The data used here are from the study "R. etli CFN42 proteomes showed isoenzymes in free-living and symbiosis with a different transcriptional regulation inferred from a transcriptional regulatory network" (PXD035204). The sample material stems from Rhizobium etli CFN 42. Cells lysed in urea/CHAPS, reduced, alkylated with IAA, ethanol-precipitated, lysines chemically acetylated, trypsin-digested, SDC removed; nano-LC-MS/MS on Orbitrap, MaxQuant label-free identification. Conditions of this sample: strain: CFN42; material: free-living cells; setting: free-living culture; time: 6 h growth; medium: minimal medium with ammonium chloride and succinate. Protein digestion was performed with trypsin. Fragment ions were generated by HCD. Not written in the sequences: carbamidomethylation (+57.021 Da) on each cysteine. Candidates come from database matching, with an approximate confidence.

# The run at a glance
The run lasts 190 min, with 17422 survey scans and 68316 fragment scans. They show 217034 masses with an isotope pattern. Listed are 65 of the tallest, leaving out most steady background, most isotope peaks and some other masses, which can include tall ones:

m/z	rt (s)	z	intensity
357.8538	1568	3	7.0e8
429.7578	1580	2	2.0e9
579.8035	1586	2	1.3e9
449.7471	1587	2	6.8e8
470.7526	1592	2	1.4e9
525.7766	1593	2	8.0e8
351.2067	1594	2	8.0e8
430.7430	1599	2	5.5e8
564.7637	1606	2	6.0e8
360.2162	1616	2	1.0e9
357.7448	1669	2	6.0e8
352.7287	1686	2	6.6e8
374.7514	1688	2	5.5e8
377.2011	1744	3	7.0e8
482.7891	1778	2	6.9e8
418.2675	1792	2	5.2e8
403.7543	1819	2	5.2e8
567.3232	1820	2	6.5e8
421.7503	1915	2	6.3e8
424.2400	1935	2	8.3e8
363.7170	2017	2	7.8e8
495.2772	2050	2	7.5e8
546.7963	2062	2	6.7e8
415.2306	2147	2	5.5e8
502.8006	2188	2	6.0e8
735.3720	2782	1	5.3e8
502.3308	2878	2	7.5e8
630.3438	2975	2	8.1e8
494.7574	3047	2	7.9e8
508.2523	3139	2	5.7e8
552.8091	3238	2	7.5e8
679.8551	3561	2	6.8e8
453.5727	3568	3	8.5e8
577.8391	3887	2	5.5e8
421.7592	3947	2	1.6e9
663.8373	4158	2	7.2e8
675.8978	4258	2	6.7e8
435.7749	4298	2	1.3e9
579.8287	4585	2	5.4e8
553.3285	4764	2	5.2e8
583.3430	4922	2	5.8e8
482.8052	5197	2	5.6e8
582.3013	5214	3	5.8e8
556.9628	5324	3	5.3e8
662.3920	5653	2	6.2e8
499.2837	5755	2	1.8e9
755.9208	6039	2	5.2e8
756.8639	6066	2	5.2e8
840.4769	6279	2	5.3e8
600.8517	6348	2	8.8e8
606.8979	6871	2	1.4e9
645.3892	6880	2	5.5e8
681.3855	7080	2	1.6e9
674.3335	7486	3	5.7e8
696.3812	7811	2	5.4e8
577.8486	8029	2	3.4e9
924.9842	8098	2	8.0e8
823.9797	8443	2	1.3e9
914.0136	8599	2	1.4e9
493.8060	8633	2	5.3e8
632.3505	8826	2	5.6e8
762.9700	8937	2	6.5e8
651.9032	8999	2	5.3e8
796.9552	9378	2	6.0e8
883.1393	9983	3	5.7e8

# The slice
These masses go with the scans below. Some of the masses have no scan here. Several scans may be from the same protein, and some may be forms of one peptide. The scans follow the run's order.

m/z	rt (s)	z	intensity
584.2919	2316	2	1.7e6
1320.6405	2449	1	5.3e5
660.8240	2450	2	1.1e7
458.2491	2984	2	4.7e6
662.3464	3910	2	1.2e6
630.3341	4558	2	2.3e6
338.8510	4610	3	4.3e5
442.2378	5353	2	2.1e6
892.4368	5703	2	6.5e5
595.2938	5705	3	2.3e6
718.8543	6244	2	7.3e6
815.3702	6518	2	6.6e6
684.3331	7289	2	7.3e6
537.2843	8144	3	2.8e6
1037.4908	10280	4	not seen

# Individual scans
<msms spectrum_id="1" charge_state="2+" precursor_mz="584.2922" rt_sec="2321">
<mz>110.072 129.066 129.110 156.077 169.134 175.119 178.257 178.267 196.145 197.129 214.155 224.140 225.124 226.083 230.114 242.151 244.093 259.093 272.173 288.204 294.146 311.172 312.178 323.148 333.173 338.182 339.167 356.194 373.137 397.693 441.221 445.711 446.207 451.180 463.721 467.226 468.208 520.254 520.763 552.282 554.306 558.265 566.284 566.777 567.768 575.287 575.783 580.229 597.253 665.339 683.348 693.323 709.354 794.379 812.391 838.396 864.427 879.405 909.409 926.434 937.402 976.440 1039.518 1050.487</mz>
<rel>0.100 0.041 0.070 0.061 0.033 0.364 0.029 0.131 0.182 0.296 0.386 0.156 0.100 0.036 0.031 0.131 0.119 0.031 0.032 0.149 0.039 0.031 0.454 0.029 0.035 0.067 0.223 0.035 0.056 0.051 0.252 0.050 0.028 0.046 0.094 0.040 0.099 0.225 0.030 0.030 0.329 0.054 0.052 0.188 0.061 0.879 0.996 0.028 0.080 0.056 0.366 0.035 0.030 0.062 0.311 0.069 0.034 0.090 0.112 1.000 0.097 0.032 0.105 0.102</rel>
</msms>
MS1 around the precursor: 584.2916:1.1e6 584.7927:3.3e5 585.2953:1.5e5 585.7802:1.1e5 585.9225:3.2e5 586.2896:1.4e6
Peaks accounted for:
* 175.119 = y1
* 312.178 = y2
* 441.221 = y3
* 554.306 = y4
* 683.348 = y5
* 812.391 = y6
* 926.434 = y7
* 463.721 = y7 2+
* 1039.518 = y8
* 242.151 = b2
* 356.194 = b3
* 665.339 = y5-H2O
* 333.173 = y5-H2O 2+
* 794.379 = y6-H2O
* 397.693 = y6-H2O 2+
* 909.409 = y7-NH3
* 224.140 = b2-H2O
* 225.124 = b2-NH3
* 338.182 = b3-H2O
* 339.167 = b3-NH3
* 467.226 = b4-H2O
* 468.208 = b4-NH3
* 597.253 = b5-NH3
* 709.354 = b6-H2O
* 838.396 = b7-H2O
* 976.440 = b8-NH3
* 214.155 = a2
* 575.287 = precursor-H2O 2+
* 575.783 = precursor-NH3 2+
* 226.083 = NE-H2O internal
* 244.093 = NE internal
* 259.093 = EE internal
* 373.137 = NEE internal
* 110.072 = Imm-H
Peptide: QLNEELEHR
Posterior probability: 99%

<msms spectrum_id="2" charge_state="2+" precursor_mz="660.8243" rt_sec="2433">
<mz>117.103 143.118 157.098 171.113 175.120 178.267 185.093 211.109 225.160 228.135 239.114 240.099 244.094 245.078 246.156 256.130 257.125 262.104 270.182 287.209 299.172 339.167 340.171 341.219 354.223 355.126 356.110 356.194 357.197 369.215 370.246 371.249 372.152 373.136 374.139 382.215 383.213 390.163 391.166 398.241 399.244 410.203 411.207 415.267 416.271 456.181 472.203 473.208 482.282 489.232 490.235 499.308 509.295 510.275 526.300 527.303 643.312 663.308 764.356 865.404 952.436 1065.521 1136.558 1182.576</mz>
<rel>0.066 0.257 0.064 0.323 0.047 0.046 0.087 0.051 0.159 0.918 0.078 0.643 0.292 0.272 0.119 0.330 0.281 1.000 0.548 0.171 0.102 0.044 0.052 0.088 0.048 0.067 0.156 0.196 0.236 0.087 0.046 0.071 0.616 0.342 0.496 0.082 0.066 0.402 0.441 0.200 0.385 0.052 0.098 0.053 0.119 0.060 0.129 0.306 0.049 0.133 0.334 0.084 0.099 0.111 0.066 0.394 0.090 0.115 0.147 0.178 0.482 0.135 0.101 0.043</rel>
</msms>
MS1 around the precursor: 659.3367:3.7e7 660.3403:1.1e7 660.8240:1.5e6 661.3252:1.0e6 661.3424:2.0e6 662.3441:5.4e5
Peaks accounted for:
* 175.120 = y1
* 246.156 = y2
* 663.308 = y7
* 764.356 = y8
* 865.404 = y9
* 952.436 = y10
* 1065.521 = y11
* 1136.558 = y12
* 185.093 = b2
* 256.130 = b3
* 369.215 = b4
* 157.098 = a2
* 228.135 = a3
* 341.219 = a4
Peptide: SPALSTTGGTSDAR
Posterior probability: 99%

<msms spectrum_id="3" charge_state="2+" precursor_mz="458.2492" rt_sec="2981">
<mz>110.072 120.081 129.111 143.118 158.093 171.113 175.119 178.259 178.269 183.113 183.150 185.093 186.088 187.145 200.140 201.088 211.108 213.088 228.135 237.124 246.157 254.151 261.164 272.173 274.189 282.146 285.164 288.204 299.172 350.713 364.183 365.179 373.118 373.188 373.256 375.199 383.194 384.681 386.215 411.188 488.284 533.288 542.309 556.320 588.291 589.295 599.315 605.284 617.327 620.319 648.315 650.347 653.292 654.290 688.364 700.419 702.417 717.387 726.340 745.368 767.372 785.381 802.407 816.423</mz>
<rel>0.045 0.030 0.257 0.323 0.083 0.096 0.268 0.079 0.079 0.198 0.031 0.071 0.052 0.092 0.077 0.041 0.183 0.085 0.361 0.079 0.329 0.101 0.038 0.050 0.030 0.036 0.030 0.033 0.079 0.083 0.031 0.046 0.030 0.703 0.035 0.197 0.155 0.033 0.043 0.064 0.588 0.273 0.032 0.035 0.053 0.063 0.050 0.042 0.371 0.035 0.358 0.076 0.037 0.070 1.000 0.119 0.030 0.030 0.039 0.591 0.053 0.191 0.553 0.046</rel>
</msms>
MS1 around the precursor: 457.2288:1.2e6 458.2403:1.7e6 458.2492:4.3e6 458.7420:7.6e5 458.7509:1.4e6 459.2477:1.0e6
Peaks accounted for:
* 175.119 = y1
* 246.157 = y2
* 375.199 = y3
* 488.284 = y4
* 617.327 = y5
* 688.364 = y6
* 802.407 = y7
* 228.135 = b2
* 299.172 = b3
* 158.093 = y1-NH3
* 599.315 = y5-H2O
* 785.381 = y7-NH3
* 211.108 = b2-NH3
* 282.146 = b3-NH3
* 411.188 = b4-NH3
* 200.140 = a2
* 186.088 = NA internal
* 201.088 = AE internal
Peptide: LNAELEAR
Posterior probability: 99%

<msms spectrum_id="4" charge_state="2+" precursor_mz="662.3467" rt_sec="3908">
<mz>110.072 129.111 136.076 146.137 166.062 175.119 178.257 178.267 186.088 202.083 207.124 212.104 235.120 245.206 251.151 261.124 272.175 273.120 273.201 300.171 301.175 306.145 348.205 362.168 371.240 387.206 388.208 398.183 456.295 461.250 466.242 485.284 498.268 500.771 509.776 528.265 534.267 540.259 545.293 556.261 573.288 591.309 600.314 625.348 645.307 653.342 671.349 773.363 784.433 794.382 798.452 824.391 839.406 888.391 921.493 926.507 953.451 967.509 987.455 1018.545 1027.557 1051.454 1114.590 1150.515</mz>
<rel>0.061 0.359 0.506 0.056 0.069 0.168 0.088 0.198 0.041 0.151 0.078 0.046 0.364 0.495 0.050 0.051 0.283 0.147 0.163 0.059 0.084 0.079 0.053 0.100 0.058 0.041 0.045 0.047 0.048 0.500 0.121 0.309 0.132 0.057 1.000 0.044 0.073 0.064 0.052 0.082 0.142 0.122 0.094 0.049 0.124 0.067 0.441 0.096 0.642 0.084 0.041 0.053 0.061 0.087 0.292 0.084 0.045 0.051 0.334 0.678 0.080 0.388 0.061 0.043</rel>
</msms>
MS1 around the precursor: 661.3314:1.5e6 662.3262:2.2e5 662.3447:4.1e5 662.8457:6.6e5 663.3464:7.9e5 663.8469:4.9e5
Peaks accounted for:
* 175.119 = y1
* 371.240 = y3
* 485.284 = y4
* 600.314 = y5
* 671.349 = y6
* 784.433 = y7
* 921.493 = y8
* 461.250 = y8 2+
* 1018.545 = y9
* 509.776 = y9 2+
* 591.309 = y10 2+
* 306.145 = b3
* 540.259 = b5
* 653.342 = b6
* 839.406 = b8
* 953.451 = b9
* 500.771 = y9-H2O 2+
* 625.348 = a6
* 207.124 = PH-CO internal
* 212.104 = NP internal
* 235.120 = PH internal
* 251.151 = HL internal
* 261.124 = YP internal
* 348.205 = PHL internal
* 398.183 = YPH internal
* 534.267 = PHLAD internal
* 110.072 = Imm-H
* 136.076 = Imm-Y
Peptide: AAYPHLADNPVR
Posterior probability: 99%

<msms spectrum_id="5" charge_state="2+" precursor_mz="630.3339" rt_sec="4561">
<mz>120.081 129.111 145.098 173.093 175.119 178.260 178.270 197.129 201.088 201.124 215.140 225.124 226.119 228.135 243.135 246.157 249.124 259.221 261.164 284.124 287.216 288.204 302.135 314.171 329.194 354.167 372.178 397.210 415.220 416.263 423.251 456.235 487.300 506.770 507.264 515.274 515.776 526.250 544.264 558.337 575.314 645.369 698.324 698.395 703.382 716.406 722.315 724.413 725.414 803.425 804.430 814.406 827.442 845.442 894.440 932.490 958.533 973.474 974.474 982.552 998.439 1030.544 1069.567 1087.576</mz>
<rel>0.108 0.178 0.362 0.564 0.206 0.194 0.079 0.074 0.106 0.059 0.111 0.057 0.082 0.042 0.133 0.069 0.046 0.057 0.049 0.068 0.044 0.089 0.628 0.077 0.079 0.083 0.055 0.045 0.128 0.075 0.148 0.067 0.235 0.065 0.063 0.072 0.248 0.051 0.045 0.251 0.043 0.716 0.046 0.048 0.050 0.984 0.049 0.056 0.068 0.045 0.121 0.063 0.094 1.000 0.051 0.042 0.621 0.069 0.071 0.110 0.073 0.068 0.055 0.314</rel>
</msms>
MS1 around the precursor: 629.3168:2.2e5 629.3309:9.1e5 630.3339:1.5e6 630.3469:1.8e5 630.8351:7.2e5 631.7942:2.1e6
Peaks accounted for:
* 175.119 = y1
* 288.204 = y2
* 416.263 = y3
* 487.300 = y4
* 558.337 = y5
* 645.369 = y6
* 716.406 = y7
* 845.442 = y8
* 958.533 = y9
* 1087.576 = y10
* 173.093 = b2
* 302.135 = b3
* 415.220 = b4
* 544.264 = b5
* 698.395 = y7-H2O
* 827.442 = y8-H2O
* 1069.567 = y10-H2O
* 284.124 = b3-H2O
* 397.210 = b4-H2O
* 526.250 = b5-H2O
* 145.098 = a2
* 201.088 = AE internal
* 215.140 = EL-CO internal
* 225.124 = EL-H2O internal
* 243.135 = EL internal
* 314.171 = AEL internal
* 354.167 = ELE-H2O internal
* 372.178 = ELE internal
Peptide: TAELEASAAQLR
Posterior probability: 99%

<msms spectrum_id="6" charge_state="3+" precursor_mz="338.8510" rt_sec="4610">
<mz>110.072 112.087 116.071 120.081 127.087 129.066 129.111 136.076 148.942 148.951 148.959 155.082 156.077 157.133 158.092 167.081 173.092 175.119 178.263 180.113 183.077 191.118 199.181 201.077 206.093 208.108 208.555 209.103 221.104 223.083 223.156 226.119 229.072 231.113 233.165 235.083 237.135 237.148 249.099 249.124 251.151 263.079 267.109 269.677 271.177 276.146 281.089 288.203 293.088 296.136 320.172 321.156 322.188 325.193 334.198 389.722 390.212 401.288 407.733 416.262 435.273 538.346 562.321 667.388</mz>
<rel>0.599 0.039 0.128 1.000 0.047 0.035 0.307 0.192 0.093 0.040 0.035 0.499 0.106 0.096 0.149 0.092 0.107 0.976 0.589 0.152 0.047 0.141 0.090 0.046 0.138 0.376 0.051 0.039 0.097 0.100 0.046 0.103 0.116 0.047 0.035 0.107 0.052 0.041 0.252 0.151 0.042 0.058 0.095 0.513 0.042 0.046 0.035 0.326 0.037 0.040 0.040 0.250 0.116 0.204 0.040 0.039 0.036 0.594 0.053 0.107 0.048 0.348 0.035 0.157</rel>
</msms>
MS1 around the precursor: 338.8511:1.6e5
Peaks accounted for:
* 175.119 = y1
* 288.203 = y2
* 401.288 = y3
* 538.346 = y4
* 269.677 = y4 2+
* 667.388 = y5
* 334.198 = y5 2+
* 407.733 = y6 2+
* 158.092 = y1-NH3
* 271.177 = y2-NH3
* 325.193 = y5-H2O 2+
* 183.077 = b2-H2O
* 173.092 = a2
* 223.156 = HL-CO internal
* 249.099 = EH-H2O internal
* 251.151 = HL internal
* 267.109 = EH internal
* 110.072 = Imm-H
* 112.087 = Imm-R-NH3
* 120.081 = Imm-F
Peptide: EAFEHLLR
Posterior probability: 99%

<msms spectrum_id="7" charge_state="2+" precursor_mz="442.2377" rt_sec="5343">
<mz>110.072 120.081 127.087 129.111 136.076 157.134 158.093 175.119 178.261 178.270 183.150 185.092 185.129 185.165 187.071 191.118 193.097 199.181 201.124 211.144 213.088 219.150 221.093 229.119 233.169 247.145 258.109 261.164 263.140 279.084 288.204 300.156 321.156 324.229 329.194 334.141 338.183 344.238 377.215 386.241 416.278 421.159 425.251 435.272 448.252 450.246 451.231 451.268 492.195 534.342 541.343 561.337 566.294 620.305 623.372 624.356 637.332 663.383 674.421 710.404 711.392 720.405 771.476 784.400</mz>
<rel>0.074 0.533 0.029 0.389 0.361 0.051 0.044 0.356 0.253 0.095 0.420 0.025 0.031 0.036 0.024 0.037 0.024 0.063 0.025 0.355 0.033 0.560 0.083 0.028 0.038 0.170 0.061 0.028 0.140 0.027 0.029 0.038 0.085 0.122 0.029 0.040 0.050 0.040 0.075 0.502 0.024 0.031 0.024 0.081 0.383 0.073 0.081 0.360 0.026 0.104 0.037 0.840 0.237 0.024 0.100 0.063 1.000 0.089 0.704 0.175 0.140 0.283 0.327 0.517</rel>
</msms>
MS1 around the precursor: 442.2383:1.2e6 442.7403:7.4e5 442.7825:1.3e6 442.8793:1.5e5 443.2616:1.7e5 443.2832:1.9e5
Peaks accounted for:
* 175.119 = y1
* 338.183 = y2
* 451.268 = y3
* 566.294 = y4
* 637.332 = y5
* 784.400 = y6
* 247.145 = b2
* 158.093 = y1-NH3
* 321.156 = y2-NH3
* 620.305 = y5-NH3
* 219.150 = a2
* 300.156 = ADL internal
* 334.141 = FAD internal
* 120.081 = Imm-F
* 136.076 = Imm-Y
Peptide: VFADLYR
Posterior probability: 95%

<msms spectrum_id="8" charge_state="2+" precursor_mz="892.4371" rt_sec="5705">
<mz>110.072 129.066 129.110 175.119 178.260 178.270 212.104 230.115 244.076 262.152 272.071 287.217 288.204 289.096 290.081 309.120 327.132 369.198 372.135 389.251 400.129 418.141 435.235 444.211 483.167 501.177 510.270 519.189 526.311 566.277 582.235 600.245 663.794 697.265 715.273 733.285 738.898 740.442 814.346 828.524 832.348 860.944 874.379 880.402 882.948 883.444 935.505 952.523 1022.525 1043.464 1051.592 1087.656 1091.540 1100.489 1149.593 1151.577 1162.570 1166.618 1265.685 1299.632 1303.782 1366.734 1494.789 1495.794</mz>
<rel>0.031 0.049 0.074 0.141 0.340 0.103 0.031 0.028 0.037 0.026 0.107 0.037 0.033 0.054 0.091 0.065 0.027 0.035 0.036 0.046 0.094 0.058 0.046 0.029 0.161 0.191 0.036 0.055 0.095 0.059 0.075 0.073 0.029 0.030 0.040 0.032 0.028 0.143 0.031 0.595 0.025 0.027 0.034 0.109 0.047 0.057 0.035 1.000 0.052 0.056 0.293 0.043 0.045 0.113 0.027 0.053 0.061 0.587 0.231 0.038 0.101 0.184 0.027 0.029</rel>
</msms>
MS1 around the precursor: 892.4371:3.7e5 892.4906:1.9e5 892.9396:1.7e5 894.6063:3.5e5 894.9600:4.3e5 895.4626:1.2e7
Peaks accounted for:
* 175.119 = y1
* 288.204 = y2
* 389.251 = y3
* 526.311 = y4
* 740.442 = y6
* 952.523 = y8
* 1051.592 = y9
* 1166.618 = y10
* 1265.685 = y11
* 1366.734 = y12
* 1494.789 = y13
* 290.081 = b2
* 418.141 = b3
* 519.189 = b4
* 733.285 = b6
* 832.348 = b7
* 935.505 = y8-NH3
* 1149.593 = y10-NH3
* 738.898 = y13-H2O 2+
* 272.071 = b2-H2O
* 400.129 = b3-H2O
* 501.177 = b4-H2O
* 600.245 = b5-H2O
* 715.273 = b6-H2O
* 814.346 = b7-H2O
* 212.104 = QT-H2O internal
* 230.115 = QT internal
* 289.096 = CQ internal
* 444.211 = QTVD internal
* 110.072 = Imm-H
* 1495.794 = y13 iso1
Peptide: ECQTVDVPDTIHTLR
Posterior probability: 99%
Looks chimeric with: GNDDGPEGYGAADMPYR/2 at m/z 892.86, with y3 435.235, y4 566.277, y8 880.402, y9 1043.464, y10 1100.489

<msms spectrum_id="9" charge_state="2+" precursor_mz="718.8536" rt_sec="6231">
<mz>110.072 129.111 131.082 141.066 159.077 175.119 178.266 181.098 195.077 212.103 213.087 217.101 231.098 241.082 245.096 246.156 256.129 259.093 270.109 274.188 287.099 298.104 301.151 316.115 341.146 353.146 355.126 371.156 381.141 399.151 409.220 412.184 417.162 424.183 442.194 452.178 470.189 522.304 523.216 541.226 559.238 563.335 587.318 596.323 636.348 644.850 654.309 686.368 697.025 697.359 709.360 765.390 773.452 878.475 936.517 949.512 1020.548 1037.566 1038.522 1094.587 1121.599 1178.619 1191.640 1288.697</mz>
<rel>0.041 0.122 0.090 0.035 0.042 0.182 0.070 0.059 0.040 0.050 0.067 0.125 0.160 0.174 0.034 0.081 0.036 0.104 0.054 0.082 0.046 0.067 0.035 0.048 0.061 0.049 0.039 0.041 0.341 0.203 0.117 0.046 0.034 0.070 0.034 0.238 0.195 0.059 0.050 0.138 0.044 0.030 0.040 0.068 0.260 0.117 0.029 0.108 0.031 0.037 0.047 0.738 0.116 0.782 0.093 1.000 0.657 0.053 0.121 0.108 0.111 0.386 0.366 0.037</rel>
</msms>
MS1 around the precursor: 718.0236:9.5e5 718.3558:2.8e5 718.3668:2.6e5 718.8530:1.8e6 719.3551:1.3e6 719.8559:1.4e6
Peaks accounted for:
* 175.119 = y1
* 246.156 = y2
* 409.220 = y3
* 522.304 = y4
* 636.348 = y5
* 765.390 = y6
* 878.475 = y7
* 949.512 = y8
* 1020.548 = y9
* 1121.599 = y10
* 1178.619 = y11
* 259.093 = b2
* 316.115 = b3
* 417.162 = b4
* 559.238 = b6
* 241.082 = b2-H2O
* 298.104 = b3-H2O
* 399.151 = b4-H2O
* 470.189 = b5-H2O
* 541.226 = b6-H2O
* 654.309 = b7-H2O
* 231.098 = a2
* 131.082 = GT-CO internal
* 141.066 = GT-H2O internal
* 159.077 = GT internal
* 301.151 = GTAA internal
Peptide: EEGTAAIENLYAR
Posterior probability: 99%
Looks chimeric with: M(+15.99)PPGTYGTIVEVR/2 at m/z 718.37, with b2 245.096, y2 274.188, y7 773.452, y8 936.517, y9 1037.566, y10 1094.587, y11 1191.640, y12 1288.697

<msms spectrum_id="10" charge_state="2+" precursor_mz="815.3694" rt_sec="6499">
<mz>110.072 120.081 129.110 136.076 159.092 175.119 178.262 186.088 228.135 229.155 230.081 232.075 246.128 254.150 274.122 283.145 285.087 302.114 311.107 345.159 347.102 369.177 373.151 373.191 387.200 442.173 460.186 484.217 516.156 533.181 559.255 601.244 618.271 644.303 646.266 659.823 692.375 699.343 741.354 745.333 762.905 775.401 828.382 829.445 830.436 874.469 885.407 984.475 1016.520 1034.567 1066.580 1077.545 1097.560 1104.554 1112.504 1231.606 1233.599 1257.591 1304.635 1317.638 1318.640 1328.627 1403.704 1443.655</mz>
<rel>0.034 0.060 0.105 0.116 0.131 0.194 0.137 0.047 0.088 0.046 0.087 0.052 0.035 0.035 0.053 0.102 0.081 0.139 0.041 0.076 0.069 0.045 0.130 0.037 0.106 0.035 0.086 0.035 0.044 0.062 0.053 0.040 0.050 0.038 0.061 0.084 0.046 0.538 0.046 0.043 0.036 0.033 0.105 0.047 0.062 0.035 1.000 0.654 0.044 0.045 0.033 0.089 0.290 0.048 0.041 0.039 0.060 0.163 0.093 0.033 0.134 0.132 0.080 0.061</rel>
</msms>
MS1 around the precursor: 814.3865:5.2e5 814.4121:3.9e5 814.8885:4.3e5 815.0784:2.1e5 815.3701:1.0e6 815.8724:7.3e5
Peaks accounted for:
* 175.119 = y1
* 387.200 = y3
* 699.343 = y6
* 828.382 = y7
* 885.407 = y8
* 984.475 = y9
* 1097.560 = y10
* 1257.591 = y11
* 1328.627 = y12
* 1443.655 = y13
* 302.114 = b2
* 373.151 = b3
* 533.181 = b4
* 646.266 = b5
* 745.333 = b6
* 484.217 = y4-NH3
* 274.122 = a2
* 345.159 = a3
* 618.271 = a5
* 232.075 = AC internal
* 347.102 = DAC internal
* 373.191 = CLV internal
* 460.186 = DACL internal
* 159.092 = Imm-W
Peptide: WDACLVGEPTNPDR
Posterior probability: 99%

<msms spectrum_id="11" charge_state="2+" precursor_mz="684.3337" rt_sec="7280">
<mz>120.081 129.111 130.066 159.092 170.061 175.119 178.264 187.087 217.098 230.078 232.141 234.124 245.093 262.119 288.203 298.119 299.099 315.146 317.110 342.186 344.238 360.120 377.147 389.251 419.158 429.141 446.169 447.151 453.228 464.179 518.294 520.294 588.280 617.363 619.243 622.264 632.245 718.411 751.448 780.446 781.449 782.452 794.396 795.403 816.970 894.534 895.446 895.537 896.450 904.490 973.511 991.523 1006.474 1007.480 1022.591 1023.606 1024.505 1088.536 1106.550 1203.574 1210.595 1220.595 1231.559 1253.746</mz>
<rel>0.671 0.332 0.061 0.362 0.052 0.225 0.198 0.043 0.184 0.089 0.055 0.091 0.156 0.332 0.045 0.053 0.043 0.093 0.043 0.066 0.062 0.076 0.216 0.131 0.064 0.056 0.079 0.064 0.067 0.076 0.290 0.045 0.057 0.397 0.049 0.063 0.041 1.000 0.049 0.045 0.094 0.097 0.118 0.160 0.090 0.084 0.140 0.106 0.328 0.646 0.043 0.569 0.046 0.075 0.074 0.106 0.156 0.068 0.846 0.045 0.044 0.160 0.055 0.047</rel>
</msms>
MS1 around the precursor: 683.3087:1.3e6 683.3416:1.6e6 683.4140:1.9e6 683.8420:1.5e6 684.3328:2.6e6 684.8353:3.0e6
Peaks accounted for:
* 175.119 = y1
* 288.203 = y2
* 389.251 = y3
* 518.294 = y4
* 617.363 = y5
* 718.411 = y6
* 904.490 = y7
* 991.523 = y8
* 1106.550 = y9
* 1220.595 = y10
* 262.119 = b2
* 377.147 = b3
* 464.179 = b4
* 973.511 = y8-H2O
* 1088.536 = y9-H2O
* 1203.574 = y10-NH3
* 245.093 = b2-NH3
* 360.120 = b3-NH3
* 446.169 = b4-H2O
* 447.151 = b4-NH3
* 632.245 = b5-H2O
* 234.124 = a2
* 230.078 = ND internal
* 299.099 = NDS-H2O internal
* 317.110 = NDS internal
* 120.081 = Imm-F
* 159.092 = Imm-W
Peptide: FNDSWTVETLR
Posterior probability: 99%

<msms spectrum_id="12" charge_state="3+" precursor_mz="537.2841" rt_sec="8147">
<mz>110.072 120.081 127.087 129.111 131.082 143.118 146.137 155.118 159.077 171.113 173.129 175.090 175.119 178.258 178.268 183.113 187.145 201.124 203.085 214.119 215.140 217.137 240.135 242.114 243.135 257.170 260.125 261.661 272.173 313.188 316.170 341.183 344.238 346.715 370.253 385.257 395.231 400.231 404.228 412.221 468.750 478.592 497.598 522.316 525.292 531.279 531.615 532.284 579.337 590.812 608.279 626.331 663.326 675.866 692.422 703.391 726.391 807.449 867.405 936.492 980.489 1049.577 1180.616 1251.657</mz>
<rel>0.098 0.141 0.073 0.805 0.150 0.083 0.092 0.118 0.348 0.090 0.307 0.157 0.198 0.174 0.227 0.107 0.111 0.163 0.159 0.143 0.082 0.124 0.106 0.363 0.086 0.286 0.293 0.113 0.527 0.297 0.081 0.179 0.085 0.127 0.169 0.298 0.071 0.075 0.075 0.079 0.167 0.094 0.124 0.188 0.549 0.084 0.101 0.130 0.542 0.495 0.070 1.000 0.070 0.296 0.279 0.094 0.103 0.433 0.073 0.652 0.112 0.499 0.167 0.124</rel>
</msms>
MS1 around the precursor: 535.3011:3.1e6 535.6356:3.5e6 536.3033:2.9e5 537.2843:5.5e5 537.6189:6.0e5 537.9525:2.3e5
Peaks accounted for:
* 175.119 = y1
* 272.173 = y2
* 385.257 = y3
* 522.316 = y4
* 261.661 = y4 2+
* 579.337 = y5
* 692.422 = y6
* 346.715 = y6 2+
* 807.449 = y7
* 404.228 = y7 2+
* 936.492 = y8
* 468.750 = y8 2+
* 1049.577 = y9
* 525.292 = y9 2+
* 1180.616 = y10
* 590.812 = y10 2+
* 1251.657 = y11
* 626.331 = y11 2+
* 675.866 = y12 2+
* 726.391 = y13 2+
* 159.077 = b2
* 260.125 = b3
* 242.114 = b3-H2O
* 341.183 = b4-H2O
* 412.221 = b5-H2O
* 131.082 = a2
* 531.279 = precursor-H2O 3+
* 143.118 = VA-CO internal
* 171.113 = VA internal
* 173.129 = TV-CO internal
* 175.090 = AM-CO internal
* 183.113 = TV-H2O internal
* 201.124 = TV internal
* 203.085 = AM internal
* 215.140 = LE-CO internal
* 243.135 = LE internal
* 316.170 = AML internal
* 110.072 = Imm-H
* 531.615 = precursor-H2O 3+ iso1
Peptide: TGTVAMLEDLGHLPR
Posterior probability: 99%

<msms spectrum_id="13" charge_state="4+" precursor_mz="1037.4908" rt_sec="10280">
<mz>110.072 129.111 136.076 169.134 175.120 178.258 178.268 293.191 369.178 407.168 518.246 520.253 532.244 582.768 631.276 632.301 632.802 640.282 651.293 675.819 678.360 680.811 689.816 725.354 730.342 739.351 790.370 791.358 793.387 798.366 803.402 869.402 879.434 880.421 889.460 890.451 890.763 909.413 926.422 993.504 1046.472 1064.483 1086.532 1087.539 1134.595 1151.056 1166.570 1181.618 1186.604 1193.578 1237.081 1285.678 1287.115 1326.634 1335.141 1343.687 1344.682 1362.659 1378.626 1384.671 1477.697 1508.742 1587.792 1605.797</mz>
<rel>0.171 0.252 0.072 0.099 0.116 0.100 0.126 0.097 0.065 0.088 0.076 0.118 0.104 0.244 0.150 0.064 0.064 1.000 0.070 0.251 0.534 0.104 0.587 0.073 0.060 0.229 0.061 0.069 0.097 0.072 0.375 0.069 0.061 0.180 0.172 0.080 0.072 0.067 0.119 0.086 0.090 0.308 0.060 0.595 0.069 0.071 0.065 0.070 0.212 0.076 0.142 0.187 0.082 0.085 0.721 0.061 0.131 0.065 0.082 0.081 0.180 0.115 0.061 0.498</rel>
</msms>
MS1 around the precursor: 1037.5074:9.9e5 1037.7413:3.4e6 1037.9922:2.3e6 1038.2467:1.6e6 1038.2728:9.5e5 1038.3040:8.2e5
Peaks accounted for:
* 175.120 = y1
* 678.360 = y6
* 793.387 = y7
* 880.421 = y8
* 993.504 = y9
* 1193.578 = y11
* 1508.742 = y14
* 1605.797 = y15
* 803.402 = y15 2+
* 1086.532 = y20 2+
* 1151.056 = y21 2+
* 1237.081 = y23 2+
* 1335.141 = y25 2+
* 1384.671 = y26 2+
* 407.168 = b4
* 520.253 = b5
* 651.293 = b6
* 798.366 = b7
* 869.402 = b8
* 926.422 = b9
* 532.244 = b10 2+
* 582.768 = b11 2+
* 640.282 = b12 2+
* 1378.626 = b13
* 689.816 = b13 2+
* 1477.697 = b14
* 739.351 = b14 2+
* 1587.792 = y15-H2O
* 1326.634 = y25-NH3 2+
* 631.276 = b12-H2O 2+
* 680.811 = b13-H2O 2+
* 730.342 = b14-H2O 2+
* 369.178 = PVGD internal
* 110.072 = Imm-H
Peptide: DGPHLMFAGHTDVVPVGDEAAWTHPPFAAEISN(+0.98)GELFGR at M+1
Posterior probability: 90%

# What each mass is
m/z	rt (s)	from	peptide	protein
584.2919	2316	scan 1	QLNEELEHR	histidine kinase (Q2JZ32)
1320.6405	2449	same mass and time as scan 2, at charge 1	SPALSTTGGTSDAR	dapE
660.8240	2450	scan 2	SPALSTTGGTSDAR	dapE
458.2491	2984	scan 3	LNAELEAR	histidine kinase (Q2JZ32)
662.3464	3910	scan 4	AAYPHLADNPVR	dapE
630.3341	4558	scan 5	TAELEASAAQLR	histidine kinase (Q2JZ32)
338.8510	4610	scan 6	EAFEHLLR	histidine kinase (Q2JZ32)
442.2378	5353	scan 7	VFADLYR	histidine kinase (Q2JZ32)
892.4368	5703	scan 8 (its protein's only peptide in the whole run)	ECQTVDVPDTIHTLR	dhaL (rests on one peptide)
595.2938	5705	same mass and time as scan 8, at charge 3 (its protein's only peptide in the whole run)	ECQTVDVPDTIHTLR	dhaL (rests on one peptide)
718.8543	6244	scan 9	EEGTAAIENLYAR	dapE
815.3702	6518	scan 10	WDACLVGEPTNPDR	dapE
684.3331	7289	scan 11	FNDSWTVETLR	dapE
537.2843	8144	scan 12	TGTVAMLEDLGHLPR	histidine kinase (Q2JZ32)
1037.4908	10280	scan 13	DGPHLMFAGHTDVVPVGDEAAWTHPPFAAEISN(+0.98)GELFGR at M+1	dapE

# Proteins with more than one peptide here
- Scans 1, 3, 5, 6, 7 and 12: 6 peptides of histidine kinase (RHE_PF00264, Q2JZ32). These scans cover residues 38-45, 120-126, 134-141, 146-166 and 450-464 of its 557 residues.
- Scans 2, 4, 9, 10, 11 and 13: 6 peptides of Succinyl-diaminopimelate desuccinylase (dapE, Q2KD47). These scans cover residues 48-60, 64-102, 162-175, 201-212, 265-275 and 334-347 of its 397 residues.